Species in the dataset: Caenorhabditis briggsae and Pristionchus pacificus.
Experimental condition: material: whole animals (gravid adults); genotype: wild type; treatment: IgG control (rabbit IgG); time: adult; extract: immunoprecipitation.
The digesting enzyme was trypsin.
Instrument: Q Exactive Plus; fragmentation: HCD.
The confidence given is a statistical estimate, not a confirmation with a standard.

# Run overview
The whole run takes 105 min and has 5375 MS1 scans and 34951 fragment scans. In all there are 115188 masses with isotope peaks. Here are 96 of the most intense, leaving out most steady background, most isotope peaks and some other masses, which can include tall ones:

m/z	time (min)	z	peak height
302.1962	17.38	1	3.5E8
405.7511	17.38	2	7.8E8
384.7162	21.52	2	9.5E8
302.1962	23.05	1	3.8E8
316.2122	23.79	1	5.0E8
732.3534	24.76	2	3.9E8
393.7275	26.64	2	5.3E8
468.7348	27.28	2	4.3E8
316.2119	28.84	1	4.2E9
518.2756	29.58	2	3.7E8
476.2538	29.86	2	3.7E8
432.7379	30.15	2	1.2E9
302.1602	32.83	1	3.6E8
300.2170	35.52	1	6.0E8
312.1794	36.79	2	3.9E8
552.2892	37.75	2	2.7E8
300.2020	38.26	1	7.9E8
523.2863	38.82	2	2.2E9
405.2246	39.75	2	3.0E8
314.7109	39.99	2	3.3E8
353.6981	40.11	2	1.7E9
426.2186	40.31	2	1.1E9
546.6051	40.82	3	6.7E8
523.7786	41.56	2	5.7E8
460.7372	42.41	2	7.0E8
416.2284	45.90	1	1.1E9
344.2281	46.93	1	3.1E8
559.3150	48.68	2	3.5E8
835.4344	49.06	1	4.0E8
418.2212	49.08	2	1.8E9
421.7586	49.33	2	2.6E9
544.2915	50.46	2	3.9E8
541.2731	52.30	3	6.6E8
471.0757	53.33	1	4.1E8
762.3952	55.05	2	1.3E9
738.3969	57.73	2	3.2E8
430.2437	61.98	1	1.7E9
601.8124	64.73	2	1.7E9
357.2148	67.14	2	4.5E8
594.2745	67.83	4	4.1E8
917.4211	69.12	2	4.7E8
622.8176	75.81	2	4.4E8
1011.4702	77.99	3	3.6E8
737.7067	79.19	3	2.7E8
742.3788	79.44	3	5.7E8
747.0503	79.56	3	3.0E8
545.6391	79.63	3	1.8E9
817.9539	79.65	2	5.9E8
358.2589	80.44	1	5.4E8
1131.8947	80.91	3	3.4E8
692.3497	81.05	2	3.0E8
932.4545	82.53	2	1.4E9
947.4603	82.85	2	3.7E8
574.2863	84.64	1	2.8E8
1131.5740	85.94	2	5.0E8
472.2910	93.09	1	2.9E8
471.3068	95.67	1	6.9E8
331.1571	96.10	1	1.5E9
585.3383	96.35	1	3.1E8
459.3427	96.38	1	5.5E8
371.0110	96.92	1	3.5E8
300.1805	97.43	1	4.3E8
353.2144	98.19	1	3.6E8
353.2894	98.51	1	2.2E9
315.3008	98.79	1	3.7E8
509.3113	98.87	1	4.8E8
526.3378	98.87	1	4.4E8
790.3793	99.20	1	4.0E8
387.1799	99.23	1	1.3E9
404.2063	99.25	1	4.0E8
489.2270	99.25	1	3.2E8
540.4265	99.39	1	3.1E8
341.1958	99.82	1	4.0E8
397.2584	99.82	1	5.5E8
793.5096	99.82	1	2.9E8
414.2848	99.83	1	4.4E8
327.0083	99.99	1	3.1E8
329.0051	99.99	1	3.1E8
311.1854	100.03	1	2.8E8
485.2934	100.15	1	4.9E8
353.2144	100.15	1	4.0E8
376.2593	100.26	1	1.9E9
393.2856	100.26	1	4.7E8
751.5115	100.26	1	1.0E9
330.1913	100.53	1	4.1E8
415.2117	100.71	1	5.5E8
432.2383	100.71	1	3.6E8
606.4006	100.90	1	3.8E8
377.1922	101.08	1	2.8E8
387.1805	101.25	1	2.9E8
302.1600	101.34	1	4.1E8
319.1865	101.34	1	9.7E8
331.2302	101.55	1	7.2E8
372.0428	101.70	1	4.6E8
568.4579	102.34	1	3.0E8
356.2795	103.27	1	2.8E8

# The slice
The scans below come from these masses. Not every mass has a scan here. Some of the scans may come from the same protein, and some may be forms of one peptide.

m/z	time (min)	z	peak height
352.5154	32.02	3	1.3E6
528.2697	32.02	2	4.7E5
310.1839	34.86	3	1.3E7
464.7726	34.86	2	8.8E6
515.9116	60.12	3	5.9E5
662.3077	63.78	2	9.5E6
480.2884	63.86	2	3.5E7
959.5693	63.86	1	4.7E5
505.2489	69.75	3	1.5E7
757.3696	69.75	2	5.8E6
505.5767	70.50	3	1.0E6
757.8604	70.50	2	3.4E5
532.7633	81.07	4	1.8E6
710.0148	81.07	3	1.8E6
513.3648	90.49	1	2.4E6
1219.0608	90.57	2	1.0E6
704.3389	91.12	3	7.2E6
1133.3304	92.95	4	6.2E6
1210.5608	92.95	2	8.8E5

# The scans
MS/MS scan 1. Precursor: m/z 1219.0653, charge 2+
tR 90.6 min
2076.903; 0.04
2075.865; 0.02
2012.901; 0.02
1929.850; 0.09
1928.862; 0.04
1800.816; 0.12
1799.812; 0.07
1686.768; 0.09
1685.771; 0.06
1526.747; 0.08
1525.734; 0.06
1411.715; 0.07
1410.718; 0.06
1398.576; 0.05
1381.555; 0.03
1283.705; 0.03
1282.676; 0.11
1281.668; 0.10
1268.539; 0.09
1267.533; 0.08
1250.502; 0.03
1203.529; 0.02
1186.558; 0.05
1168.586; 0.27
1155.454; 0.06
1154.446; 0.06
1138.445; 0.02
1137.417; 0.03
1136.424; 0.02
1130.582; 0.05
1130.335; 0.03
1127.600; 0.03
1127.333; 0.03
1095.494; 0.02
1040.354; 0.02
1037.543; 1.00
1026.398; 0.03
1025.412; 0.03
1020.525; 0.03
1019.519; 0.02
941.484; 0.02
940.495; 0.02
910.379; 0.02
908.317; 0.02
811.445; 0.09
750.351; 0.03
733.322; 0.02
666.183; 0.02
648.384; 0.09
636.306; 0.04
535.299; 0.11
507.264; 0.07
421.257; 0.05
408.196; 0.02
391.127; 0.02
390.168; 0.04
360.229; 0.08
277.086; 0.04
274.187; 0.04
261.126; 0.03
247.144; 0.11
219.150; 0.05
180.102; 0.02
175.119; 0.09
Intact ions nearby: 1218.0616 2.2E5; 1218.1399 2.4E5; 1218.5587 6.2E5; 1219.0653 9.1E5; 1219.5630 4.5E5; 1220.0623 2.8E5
Proposed sequence: VFIM[+15.9949]ENC[+57.0215]DELMPEYLNFVR picked at isotope +2
Chance of being right: 0.99
Protein: Heat shock protein 90 (WBGene00107635, A0A8R1YC69, Pristionchus pacificus)
Ions assigned: 175.119 is y1 | 219.150 is a2 | 247.144 is b2 | 261.126 is int. IM[+15.9949] | 274.187 is y2 | 277.086 is int. M[+15.9949]E | 360.229 is b3 | 390.168 is int. IM[+15.9949]E | 391.127 is int. M[+15.9949]EN | 408.196 is int. FIM[+15.9949] | 421.257 is y3 | 507.264 is b4 | 535.299 is y4 | 636.306 is b5 | 648.384 is y5 | 733.322 is b6-NH3 | 750.351 is b6 | 811.445 is y6 | 910.379 is b7 | 940.495 is y7 | 1020.525 is y8-NH3 | 1025.412 is b8 | 1037.543 is y8 | 1137.417 is b9-NH3 | 1154.446 is b9 | 1155.454 is b9 iso1 | 1168.586 is y9 | 1203.529 is b10-CH4SO | 1250.502 is b10-NH3 | 1267.533 is b10 | 1268.539 is b10 iso1 | 1281.668 is y10 | 1282.676 is y10 iso1 | 1381.555 is b11-NH3 | 1398.576 is b11 | 1410.718 is y11 | 1411.715 is y11 iso1 | 1525.734 is y12 | 1526.747 is y12 iso1 | 1685.771 is y13 | 1686.768 is y13 iso1 | 1799.812 is y14 | 1800.816 is y14 iso1 | 1928.862 is y15 | 1929.850 is y15 iso1

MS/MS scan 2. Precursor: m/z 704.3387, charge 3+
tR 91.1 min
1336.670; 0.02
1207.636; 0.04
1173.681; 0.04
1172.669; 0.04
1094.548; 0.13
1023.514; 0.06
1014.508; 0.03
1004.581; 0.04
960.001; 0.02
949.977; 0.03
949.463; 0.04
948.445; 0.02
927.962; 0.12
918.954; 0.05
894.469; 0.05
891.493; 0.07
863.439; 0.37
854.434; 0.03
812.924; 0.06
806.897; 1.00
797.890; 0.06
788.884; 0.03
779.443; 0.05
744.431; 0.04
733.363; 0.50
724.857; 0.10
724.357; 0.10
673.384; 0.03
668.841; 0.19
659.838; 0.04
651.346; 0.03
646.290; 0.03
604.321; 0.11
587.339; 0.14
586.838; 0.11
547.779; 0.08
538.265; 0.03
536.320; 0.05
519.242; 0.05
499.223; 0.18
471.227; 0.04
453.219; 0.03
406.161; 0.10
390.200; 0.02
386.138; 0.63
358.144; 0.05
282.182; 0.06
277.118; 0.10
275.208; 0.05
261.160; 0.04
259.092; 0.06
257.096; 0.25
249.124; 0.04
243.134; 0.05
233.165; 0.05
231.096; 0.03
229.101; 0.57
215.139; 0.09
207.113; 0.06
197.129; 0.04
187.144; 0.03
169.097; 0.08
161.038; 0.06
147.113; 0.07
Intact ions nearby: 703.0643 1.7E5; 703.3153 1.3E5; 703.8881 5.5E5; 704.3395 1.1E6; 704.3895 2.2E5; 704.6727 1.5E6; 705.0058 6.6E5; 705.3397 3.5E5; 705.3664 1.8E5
Proposed sequence: C[+39.9949]IELFEEIAEDKDNFKK
Chance of being right: 0.75
Alternatives: something else (confidence 0.25)
Protein: Heat shock protein 90 (WBGene00107635, A0A8R1YC69, Pristionchus pacificus), if the peptide is right
Ions assigned: 147.113 is y1 | 215.139 is int. IE-CO | 229.101 is a2 | 231.096 is int. EE-CO | 233.165 is int. LF-CO | 243.134 is int. IE | 249.124 is int. FE-CO | 257.096 is b2 | 259.092 is int. EE | 261.160 is int. LF | 275.208 is y2 | 277.118 is int. FE | 358.144 is a3 | 386.138 is b3 | 390.200 is int. ELF | 406.161 is int. FEE | 471.227 is a4 | 499.223 is b4 | 519.242 is int. ELFE | 536.320 is y4 | 547.779 is y9^2+ | 604.321 is y10^2+ | 646.290 is b5 | 651.346 is y5 | 659.838 is y11-H2O^2+ | 668.841 is y11^2+ | 724.357 is y12-H2O^2+ | 724.857 is y12-H2O^2+ iso1 | 733.363 is y12^2+ | 779.443 is y6 | 797.890 is y13-H2O^2+ | 806.897 is y13^2+ | 854.434 is y14-H2O^2+ | 863.439 is y14^2+ | 894.469 is y7 | 918.954 is y15-H2O^2+ | 927.962 is y15^2+ | 1023.514 is y8 | 1094.548 is y9 | 1207.636 is y10 | 1336.670 is y11

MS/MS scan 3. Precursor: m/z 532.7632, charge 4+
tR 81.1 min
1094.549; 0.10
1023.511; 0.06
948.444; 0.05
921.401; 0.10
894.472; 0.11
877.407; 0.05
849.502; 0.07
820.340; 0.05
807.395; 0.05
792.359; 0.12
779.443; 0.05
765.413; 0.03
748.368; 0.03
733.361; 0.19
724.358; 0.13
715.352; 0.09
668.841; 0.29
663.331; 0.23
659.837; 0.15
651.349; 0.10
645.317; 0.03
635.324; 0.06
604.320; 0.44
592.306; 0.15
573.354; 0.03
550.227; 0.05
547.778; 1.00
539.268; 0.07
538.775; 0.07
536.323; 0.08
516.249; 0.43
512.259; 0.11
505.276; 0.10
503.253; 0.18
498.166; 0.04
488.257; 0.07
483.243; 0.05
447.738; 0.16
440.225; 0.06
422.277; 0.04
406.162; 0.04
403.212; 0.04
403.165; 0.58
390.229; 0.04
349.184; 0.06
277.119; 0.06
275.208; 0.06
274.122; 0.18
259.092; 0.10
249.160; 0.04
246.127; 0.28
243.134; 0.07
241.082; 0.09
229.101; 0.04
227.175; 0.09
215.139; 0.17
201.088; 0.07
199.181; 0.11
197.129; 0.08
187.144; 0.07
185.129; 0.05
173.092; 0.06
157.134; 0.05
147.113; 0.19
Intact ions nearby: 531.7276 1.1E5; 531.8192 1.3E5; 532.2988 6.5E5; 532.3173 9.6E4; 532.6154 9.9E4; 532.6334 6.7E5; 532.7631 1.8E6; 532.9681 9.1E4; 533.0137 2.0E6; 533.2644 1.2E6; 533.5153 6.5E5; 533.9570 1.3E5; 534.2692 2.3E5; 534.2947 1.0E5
Proposed sequence: C[+57.0215]IELFEEIAEDKDNFKK
Chance of being right: 0.99
Protein: Heat shock protein 90 (WBGene00107635, A0A8R1YC69, Pristionchus pacificus)
Ions assigned: 147.113 is y1 | 157.134 is int. IA-CO | 173.092 is int. AE-CO | 185.129 is int. IA | 201.088 is int. AE | 215.139 is int. IE-CO | 241.082 is int. EE-H2O | 243.134 is int. IE | 246.127 is a2 | 259.092 is int. EE | 274.122 is b2 | 275.208 is y2 | 277.119 is int. FE | 403.165 is b3 | 403.212 is y10^3+ | 406.162 is int. FEE | 422.277 is y3 | 447.738 is y7^2+ | 488.257 is a4 | 503.253 is y8-H2O^2+ | 512.259 is y8^2+ | 516.249 is b4 | 536.323 is y4 | 538.775 is y9-H2O^2+ | 539.268 is y9-NH3^2+ | 547.778 is y9^2+ | 604.320 is y10^2+ | 651.349 is y5 | 659.837 is y11-H2O^2+ | 668.841 is y11^2+ | 724.358 is y12-H2O^2+ | 733.361 is y12^2+ | 779.443 is y6 | 792.359 is b6 | 894.472 is y7 | 921.401 is b7 | 1023.511 is y8 | 1094.549 is y9

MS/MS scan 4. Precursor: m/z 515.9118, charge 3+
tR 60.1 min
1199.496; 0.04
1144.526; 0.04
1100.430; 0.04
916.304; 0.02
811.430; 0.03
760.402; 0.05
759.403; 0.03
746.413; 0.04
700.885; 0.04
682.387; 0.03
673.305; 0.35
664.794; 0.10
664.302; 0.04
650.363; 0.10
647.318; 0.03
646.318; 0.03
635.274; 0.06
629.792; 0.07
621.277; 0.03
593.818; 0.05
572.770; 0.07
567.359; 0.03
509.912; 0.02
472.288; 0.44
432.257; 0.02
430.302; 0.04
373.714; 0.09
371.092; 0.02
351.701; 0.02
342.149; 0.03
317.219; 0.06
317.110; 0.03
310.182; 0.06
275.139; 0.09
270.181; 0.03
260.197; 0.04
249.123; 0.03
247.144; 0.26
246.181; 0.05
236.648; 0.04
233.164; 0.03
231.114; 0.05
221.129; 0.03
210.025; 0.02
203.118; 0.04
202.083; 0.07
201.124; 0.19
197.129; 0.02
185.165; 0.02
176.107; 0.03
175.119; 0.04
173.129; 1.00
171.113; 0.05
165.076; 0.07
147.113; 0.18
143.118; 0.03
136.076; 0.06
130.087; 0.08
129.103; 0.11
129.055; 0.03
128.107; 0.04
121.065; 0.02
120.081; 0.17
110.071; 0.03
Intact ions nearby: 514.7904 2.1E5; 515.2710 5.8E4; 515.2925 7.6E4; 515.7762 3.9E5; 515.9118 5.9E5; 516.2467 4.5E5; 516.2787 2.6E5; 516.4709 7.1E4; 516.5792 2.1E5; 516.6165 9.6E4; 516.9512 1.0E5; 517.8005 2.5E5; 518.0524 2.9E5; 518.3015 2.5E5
Proposed sequence: SLSNDW[+31.9898]EDHLAVK
Chance of being right: 0.90
Protein: Heat shock protein 90 (WBGene00107635, A0A8R1YC69, Pristionchus pacificus)
Ions assigned: 110.071 is immonium H | 129.103 is y1-H2O | 130.087 is y1-NH3 | 143.118 is int. AV-CO | 147.113 is y1 | 171.113 is int. AV | 173.129 is a2 | 201.124 is b2 | 202.083 is int. SN | 246.181 is y2 | 317.110 is int. SND | 317.219 is y3 | 430.302 is y4 | 509.912 is p-H2O^3+ | 567.359 is y5 | 572.770 is y9^2+ | 621.277 is y10-NH3^2+ | 629.792 is y10^2+ | 664.302 is y11-H2O^2+ | 664.794 is y11-NH3^2+ | 673.305 is y11^2+ | 682.387 is y6 | 811.430 is y7 | 1144.526 is y9

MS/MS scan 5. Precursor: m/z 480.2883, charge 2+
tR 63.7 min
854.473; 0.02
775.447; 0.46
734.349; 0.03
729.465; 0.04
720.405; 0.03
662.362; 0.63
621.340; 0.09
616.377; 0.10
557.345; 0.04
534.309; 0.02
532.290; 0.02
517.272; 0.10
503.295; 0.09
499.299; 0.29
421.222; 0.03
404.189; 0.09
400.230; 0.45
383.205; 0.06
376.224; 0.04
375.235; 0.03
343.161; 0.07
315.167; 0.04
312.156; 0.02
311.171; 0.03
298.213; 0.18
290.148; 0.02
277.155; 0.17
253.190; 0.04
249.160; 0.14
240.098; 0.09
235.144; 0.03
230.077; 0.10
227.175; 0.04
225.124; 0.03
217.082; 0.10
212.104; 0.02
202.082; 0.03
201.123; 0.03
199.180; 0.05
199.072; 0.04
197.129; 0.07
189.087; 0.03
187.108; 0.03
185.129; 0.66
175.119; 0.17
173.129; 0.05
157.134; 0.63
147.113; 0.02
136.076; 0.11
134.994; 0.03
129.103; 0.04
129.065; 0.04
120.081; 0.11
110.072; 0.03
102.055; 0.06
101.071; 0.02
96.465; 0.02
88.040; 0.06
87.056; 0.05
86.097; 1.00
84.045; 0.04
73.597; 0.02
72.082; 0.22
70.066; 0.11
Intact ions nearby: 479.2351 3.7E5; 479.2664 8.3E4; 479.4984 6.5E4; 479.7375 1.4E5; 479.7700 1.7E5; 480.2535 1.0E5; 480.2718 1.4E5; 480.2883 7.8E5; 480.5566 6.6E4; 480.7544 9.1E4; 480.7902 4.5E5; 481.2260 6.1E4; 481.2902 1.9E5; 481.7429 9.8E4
Proposed sequence: ALLYVPQR
Chance of being right: 0.99
Protein: Heat shock protein 90 (WBGene00107635, A0A8R1YC69, Pristionchus pacificus)
Ions assigned: 70.066 is immonium P | 72.082 is immonium V | 84.045 is immonium Q-NH3 | 86.097 is immonium L/I | 101.071 is immonium Q | 136.076 is immonium Y | 157.134 is a2 | 175.119 is y1 | 185.129 is b2 | 197.129 is int. VP | 199.180 is int. LL-CO | 227.175 is int. LL | 249.160 is int. LY-CO | 277.155 is int. LY | 298.213 is b3 | 376.224 is int. LYV | 383.205 is y3-NH3 | 400.230 is y3 | 499.299 is y4 | 662.362 is y5 | 775.447 is y6

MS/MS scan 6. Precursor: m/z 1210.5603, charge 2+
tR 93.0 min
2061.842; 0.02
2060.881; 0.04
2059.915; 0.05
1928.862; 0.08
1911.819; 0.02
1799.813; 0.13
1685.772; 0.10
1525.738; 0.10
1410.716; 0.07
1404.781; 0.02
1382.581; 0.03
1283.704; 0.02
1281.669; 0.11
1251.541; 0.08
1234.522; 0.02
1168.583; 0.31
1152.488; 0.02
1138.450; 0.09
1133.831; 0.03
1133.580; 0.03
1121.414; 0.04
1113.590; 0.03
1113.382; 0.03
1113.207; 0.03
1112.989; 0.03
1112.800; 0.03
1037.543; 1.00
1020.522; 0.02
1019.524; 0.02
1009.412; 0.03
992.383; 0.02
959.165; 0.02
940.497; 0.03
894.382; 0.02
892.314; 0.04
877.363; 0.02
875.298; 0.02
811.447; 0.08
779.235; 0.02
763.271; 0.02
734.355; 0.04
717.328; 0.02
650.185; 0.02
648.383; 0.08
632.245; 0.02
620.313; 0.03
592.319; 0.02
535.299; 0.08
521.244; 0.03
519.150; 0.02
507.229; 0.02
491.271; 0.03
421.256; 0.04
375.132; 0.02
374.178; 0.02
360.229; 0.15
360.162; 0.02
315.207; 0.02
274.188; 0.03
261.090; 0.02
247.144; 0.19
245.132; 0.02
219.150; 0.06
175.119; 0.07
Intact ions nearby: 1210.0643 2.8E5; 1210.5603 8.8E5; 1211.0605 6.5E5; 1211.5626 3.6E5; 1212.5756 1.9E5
Proposed sequence: VFIMENC[+57.0215]DELMPEYLNFVR picked at isotope +1
Chance of being right: 0.99
Protein: Heat shock protein 90 (WBGene00107635, A0A8R1YC69, Pristionchus pacificus)
Ions assigned: 175.119 is y1 | 219.150 is a2 | 245.132 is int. IM | 247.144 is b2 | 261.090 is int. ME | 274.188 is y2 | 360.229 is b3 | 374.178 is int. IME | 375.132 is int. MEN | 421.256 is y3 | 491.271 is b4 | 519.150 is int. ENC[+57.0215]D | 521.244 is int. FIME | 535.299 is y4 | 592.319 is a5 | 620.313 is b5 | 648.383 is y5 | 717.328 is b6-NH3 | 734.355 is b6 | 811.447 is y6 | 877.363 is b7-NH3 | 894.382 is b7 | 940.497 is y7 | 992.383 is b8-NH3 | 1009.412 is b8 | 1019.524 is y8-H2O | 1020.522 is y8-NH3 | 1037.543 is y8 | 1138.450 is b9 | 1168.583 is y9 | 1234.522 is b10-NH3 | 1251.541 is b10 | 1281.669 is y10 | 1382.581 is b11 | 1410.716 is y11 | 1525.738 is y12 | 1685.772 is y13 | 1799.813 is y14 | 1911.819 is y15-NH3 | 1928.862 is y15

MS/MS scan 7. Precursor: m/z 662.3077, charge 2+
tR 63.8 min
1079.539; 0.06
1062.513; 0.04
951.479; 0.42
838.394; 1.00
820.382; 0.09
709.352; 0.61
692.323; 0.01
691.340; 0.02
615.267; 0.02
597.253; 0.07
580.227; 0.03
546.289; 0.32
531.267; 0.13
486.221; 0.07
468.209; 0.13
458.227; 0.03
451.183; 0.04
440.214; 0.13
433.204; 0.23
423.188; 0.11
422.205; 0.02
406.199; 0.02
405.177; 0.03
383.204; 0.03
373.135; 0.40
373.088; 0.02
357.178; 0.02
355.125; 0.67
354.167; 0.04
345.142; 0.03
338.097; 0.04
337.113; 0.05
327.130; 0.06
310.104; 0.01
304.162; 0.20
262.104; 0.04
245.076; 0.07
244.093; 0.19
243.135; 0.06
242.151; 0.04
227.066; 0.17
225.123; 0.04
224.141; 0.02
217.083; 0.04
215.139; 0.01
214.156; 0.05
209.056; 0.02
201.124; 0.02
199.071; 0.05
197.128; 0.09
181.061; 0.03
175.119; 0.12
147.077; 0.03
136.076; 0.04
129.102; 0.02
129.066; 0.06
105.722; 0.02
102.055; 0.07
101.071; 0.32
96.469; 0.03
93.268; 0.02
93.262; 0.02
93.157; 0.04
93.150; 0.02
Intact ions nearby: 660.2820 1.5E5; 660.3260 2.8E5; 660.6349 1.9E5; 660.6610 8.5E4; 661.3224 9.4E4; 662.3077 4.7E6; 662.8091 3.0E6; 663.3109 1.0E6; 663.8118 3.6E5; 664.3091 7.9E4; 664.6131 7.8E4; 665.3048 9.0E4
Proposed sequence: EDQIEYLEER
Chance of being right: 0.99
Protein: Heat shock protein 90 (WBGene00107635, A0A8R1YC69, Pristionchus pacificus)
Ions assigned: 101.071 is immonium Q | 102.055 is a1 | 136.076 is immonium Y | 175.119 is y1 | 214.156 is int. QI-CO | 215.139 is int. IE-CO | 217.083 is a2 | 225.123 is int. IE-H2O | 227.066 is b2-H2O | 242.151 is int. QI | 243.135 is int. IE | 244.093 is int. DQ | 245.076 is b2 | 304.162 is y2 | 345.142 is a3 | 355.125 is b3-H2O | 357.178 is int. DQI | 373.135 is b3 | 406.199 is int. IEY | 433.204 is y3 | 458.227 is a4 | 468.209 is b4-H2O | 486.221 is b4 | 531.267 is y8-H2O^2+ | 546.289 is y4 | 597.253 is b5-H2O | 615.267 is b5 | 691.340 is y5-H2O | 692.323 is y5-NH3 | 709.352 is y5 | 820.382 is y6-H2O | 838.394 is y6 | 951.479 is y7 | 1062.513 is y8-NH3 | 1079.539 is y8

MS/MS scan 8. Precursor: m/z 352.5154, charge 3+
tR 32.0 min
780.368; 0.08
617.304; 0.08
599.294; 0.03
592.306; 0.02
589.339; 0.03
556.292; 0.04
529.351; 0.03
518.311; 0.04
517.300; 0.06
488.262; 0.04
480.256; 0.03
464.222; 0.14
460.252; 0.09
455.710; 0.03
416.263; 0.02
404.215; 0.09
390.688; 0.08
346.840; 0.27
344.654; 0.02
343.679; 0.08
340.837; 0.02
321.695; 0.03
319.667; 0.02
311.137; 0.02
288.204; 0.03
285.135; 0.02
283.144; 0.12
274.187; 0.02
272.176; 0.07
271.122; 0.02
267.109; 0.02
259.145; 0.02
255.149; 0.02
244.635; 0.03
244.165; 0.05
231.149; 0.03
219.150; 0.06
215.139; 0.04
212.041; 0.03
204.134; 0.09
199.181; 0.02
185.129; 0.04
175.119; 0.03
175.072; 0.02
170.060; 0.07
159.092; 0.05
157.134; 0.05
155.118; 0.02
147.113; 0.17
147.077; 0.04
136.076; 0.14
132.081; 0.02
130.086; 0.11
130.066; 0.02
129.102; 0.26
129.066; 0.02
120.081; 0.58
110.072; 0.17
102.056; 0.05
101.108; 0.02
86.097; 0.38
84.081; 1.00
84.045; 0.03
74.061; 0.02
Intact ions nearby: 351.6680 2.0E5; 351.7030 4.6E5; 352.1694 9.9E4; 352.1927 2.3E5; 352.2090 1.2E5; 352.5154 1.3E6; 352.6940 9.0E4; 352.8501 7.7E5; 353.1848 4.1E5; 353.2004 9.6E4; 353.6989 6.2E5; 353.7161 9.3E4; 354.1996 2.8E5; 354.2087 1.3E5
Proposed sequence: KFYEHFGK
Chance of being right: 0.99
Protein: Heat shock protein 90 (WBGene00107635, A0A8R1YC69, Pristionchus pacificus)
Ions assigned: 74.061 is y1^2+ | 84.045 is immonium E-H2O | 84.081 is immonium K-NH3 | 101.108 is a1 | 102.056 is immonium E | 110.072 is immonium H | 120.081 is immonium F | 129.102 is y1-H2O | 130.086 is y1-NH3 | 136.076 is immonium Y | 147.113 is y1 | 204.134 is y2 | 244.635 is y4^2+ | 259.145 is b2-NH3 | 346.840 is p-NH3^3+ | 390.688 is y6^2+ | 455.710 is y7-NH3^2+ | 464.222 is y7^2+ | 488.262 is y4 | 599.294 is y5-H2O | 617.304 is y5 | 780.368 is y6

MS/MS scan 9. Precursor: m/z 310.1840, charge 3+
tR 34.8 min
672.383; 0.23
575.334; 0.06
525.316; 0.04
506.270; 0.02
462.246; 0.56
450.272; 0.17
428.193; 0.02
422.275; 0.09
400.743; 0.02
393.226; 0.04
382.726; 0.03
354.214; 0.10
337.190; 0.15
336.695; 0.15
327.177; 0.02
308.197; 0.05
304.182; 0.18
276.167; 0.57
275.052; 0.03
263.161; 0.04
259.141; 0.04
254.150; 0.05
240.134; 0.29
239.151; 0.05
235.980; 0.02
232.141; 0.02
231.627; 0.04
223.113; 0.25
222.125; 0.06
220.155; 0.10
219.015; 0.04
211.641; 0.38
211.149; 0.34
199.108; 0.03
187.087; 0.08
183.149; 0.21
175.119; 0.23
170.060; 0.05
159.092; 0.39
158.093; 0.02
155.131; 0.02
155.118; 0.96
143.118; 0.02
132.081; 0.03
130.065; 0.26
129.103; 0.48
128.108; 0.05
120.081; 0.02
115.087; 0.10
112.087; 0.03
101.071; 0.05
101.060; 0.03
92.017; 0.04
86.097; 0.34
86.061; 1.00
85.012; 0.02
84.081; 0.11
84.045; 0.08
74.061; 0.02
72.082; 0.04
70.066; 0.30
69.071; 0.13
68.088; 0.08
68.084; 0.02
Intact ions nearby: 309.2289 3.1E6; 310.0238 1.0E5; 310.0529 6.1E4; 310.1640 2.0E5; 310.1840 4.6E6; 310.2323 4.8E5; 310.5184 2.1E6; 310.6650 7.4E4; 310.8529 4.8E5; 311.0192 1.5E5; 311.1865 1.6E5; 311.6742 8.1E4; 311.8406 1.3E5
Proposed sequence: QKPIWTR
Chance of being right: 0.99
Protein: Heat shock protein 90 (WBGene00107635, A0A8R1YC69, Pristionchus pacificus)
Ions assigned: 70.066 is immonium P | 74.061 is immonium T | 84.045 is immonium Q-NH3 | 84.081 is immonium K-NH3 | 86.097 is immonium L/I | 101.071 is a1 | 112.087 is immonium R-NH3 | 158.093 is y1-NH3 | 159.092 is immonium W | 175.119 is y1 | 223.113 is y3-NH3^2+ | 231.627 is y3^2+ | 239.151 is b2-H2O | 240.134 is b2-NH3 | 259.141 is y2-NH3 | 276.167 is y2 | 304.182 is p-H2O^3+ | 336.695 is y5^2+ | 337.190 is b3-NH3 | 354.214 is b3 | 400.743 is y6^2+ | 450.272 is b4-NH3 | 462.246 is y3 | 525.316 is int. KPIW | 575.334 is y4 | 672.383 is y5

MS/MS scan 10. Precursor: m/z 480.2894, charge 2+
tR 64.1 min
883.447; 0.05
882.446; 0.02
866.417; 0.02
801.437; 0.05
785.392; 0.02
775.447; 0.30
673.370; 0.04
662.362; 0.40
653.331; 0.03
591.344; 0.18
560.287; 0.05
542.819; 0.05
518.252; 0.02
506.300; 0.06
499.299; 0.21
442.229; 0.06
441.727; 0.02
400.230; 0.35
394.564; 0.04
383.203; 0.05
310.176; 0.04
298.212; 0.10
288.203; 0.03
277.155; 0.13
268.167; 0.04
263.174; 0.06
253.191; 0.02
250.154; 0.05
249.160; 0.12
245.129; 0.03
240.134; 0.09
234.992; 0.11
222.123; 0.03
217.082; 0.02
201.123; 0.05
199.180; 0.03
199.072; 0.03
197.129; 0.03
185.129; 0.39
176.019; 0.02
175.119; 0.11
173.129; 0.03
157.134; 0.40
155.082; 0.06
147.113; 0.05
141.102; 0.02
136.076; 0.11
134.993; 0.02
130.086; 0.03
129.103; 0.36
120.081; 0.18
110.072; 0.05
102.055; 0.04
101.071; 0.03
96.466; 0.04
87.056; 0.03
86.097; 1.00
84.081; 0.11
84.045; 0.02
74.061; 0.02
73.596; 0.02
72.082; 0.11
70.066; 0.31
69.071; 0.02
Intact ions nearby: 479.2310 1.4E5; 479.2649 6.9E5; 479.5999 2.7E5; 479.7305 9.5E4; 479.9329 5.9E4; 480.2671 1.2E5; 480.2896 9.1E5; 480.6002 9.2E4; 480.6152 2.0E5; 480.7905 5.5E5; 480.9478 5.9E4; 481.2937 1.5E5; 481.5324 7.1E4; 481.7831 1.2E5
Same precursor as scan 5 and at about the same time. Recurring here: scan 5's b2, b3, y1, y3, y4, y5 and y6.
Proposed sequence: ALLYVPQR
Chance of being right: 0.95
Protein: Heat shock protein 90 (WBGene00107635, A0A8R1YC69, Pristionchus pacificus)
Ions assigned: 70.066 is immonium P | 72.082 is immonium V | 84.045 is immonium Q-NH3 | 86.097 is immonium L/I | 101.071 is immonium Q | 136.076 is immonium Y | 157.134 is a2 | 175.119 is y1 | 185.129 is b2 | 197.129 is int. VP | 249.160 is int. LY-CO | 250.154 is y4^2+ | 277.155 is int. LY | 298.212 is b3 | 383.203 is y3-NH3 | 400.230 is y3 | 499.299 is y4 | 662.362 is y5 | 775.447 is y6

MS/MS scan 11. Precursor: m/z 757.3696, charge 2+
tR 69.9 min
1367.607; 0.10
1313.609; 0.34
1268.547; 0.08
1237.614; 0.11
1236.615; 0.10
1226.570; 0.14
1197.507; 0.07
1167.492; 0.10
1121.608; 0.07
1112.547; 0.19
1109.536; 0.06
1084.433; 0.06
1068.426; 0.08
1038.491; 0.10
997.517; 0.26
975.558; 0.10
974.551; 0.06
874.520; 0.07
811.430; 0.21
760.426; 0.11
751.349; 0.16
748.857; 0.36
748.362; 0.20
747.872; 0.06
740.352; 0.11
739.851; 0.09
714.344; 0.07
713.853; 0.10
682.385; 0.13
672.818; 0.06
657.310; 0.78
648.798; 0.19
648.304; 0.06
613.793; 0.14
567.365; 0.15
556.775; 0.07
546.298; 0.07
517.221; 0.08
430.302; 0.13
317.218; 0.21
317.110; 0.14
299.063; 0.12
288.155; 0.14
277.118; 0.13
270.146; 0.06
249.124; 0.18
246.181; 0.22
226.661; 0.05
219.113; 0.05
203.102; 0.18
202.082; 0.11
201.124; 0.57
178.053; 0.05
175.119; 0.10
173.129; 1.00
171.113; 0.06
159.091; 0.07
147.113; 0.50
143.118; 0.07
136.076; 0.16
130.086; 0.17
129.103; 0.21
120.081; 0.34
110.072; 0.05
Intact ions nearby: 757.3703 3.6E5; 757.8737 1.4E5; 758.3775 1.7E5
Compared with scan 4, the neutral mass is about 31.99 Da lighter. Shared peaks include scan 4's b2, y1, y2, y3, y4, y5, y6 and y7. Shifted by that mass, divided by the ion's charge: that scan's y9 to 1112.547, y9^2+ to 556.775, y10^2+ to 613.793, y11^2+ to 657.310.
Proposed sequence: SLSNDWEDHLAVK
Chance of being right: 0.99
Protein: Heat shock protein 90 (WBGene00107635, A0A8R1YC69, Pristionchus pacificus)
Ions assigned: 110.072 is immonium H | 129.103 is y1-H2O | 130.086 is y1-NH3 | 143.118 is int. AV-CO | 147.113 is y1 | 159.091 is immonium W | 171.113 is int. AV | 173.129 is a2 | 201.124 is b2 | 202.082 is int. SN | 246.181 is y2 | 270.146 is b3-H2O | 288.155 is b3 | 317.110 is int. SND | 317.218 is y3 | 430.302 is y4 | 517.221 is b5 | 556.775 is y9^2+ | 567.365 is y5 | 613.793 is y10^2+ | 648.304 is y11-H2O^2+ | 648.798 is y11-NH3^2+ | 657.310 is y11^2+ | 682.385 is y6 | 713.853 is y12^2+ | 748.362 is p-H2O^2+ | 748.857 is p-NH3^2+ | 811.430 is y7 | 997.517 is y8 | 1084.433 is b9 | 1112.547 is y9 | 1197.507 is b10 | 1226.570 is y10 | 1268.547 is b11 | 1313.609 is y11 | 1367.607 is b12

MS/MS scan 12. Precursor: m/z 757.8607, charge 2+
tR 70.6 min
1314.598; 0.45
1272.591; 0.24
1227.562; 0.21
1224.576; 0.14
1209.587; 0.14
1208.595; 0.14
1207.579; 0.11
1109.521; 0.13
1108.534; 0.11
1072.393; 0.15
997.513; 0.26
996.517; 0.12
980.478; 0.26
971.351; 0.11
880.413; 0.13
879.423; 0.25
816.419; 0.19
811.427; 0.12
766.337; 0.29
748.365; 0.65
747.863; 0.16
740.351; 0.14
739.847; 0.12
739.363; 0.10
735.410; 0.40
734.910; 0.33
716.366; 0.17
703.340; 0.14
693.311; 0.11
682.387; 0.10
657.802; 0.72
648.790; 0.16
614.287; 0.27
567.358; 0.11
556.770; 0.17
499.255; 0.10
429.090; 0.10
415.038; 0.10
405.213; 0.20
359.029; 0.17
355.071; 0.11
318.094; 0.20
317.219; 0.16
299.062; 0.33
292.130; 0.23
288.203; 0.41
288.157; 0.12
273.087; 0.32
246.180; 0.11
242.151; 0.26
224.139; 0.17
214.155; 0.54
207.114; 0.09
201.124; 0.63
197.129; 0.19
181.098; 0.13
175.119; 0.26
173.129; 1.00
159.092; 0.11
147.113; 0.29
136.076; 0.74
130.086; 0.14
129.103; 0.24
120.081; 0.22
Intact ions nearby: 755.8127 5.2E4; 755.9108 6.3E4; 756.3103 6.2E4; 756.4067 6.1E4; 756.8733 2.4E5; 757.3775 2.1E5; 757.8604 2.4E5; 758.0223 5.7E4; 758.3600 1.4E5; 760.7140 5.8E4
Compared with scan 11, the neutral mass is about 0.98 Da heavier. The peaks in common include scan 11's y1, y2, y3, y5, y6, y7, y8 and y9^2+. Shifted by that mass, divided by the ion's charge: scan 11's y10 to 1227.562, y10^2+ to 614.287, y11 to 1314.598, y11^2+ to 657.802.
Proposed sequence: SLSN[+0.9840]DWEDHLAVK
Chance of being right: 0.99
Protein: Heat shock protein 90 (WBGene00107635, A0A8R1YC69, Pristionchus pacificus)
Ions assigned: 129.103 is y1-H2O | 130.086 is y1-NH3 | 147.113 is y1 | 159.092 is immonium W | 173.129 is a2 | 201.124 is b2 | 246.180 is y2 | 288.157 is b3 | 317.219 is y3 | 318.094 is int. SN[+0.9840]D | 499.255 is y8^2+ | 556.770 is y9^2+ | 567.358 is y5 | 614.287 is y10^2+ | 648.790 is y11-H2O^2+ | 657.802 is y11^2+ | 682.387 is y6 | 811.427 is y7 | 980.478 is y8-NH3 | 997.513 is y8 | 1227.562 is y10 | 1314.598 is y11

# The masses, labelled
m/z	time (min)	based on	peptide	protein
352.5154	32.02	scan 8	KFYEHFGK	Heat shock protein 90 (A0A8R1YC69)
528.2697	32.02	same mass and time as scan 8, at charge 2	KFYEHFGK	Heat shock protein 90 (A0A8R1YC69)
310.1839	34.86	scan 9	QKPIWTR	Heat shock protein 90 (A0A8R1YC69)
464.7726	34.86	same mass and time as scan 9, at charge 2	QKPIWTR	Heat shock protein 90 (A0A8R1YC69)
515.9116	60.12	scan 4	SLSNDW[+31.9898]EDHLAVK	Heat shock protein 90 (A0A8R1YC69)
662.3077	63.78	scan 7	EDQIEYLEER	Heat shock protein 90 (A0A8R1YC69)
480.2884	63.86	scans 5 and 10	ALLYVPQR	Heat shock protein 90 (A0A8R1YC69)
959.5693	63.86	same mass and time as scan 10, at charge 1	ALLYVPQR	Heat shock protein 90 (A0A8R1YC69)
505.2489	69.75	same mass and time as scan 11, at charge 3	SLSNDWEDHLAVK	Heat shock protein 90 (A0A8R1YC69)
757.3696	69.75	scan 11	SLSNDWEDHLAVK	Heat shock protein 90 (A0A8R1YC69)
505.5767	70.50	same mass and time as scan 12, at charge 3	SLSN[+0.9840]DWEDHLAVK	Heat shock protein 90 (A0A8R1YC69)
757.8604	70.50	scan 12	SLSN[+0.9840]DWEDHLAVK	Heat shock protein 90 (A0A8R1YC69)
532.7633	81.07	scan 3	C[+57.0215]IELFEEIAEDKDNFKK	Heat shock protein 90 (A0A8R1YC69)
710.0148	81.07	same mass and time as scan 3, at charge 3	C[+57.0215]IELFEEIAEDKDNFKK	Heat shock protein 90 (A0A8R1YC69)
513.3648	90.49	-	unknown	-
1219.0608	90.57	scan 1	VFIM[+15.9949]ENC[+57.0215]DELMPEYLNFVR picked at isotope +2	Heat shock protein 90 (A0A8R1YC69)
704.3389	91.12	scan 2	C[+39.9949]IELFEEIAEDKDNFKK (uncertain)	Heat shock protein 90 (A0A8R1YC69), if the peptide is right
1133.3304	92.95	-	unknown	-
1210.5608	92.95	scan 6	VFIMENC[+57.0215]DELMPEYLNFVR picked at isotope +1	Heat shock protein 90 (A0A8R1YC69)

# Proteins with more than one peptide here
- Scans 1, 3, 4, 5, 6, 7, 8, 9, 10, 11 and 12: 7 peptides of Heat shock protein 90 (WBGene00107635, A0A8R1YC69, Pristionchus pacificus). These scans cover residues 178-187, 266-272, 288-300, 312-319, 341-359 and 393-416 of its 707 residues. Scan 2 may belong here too.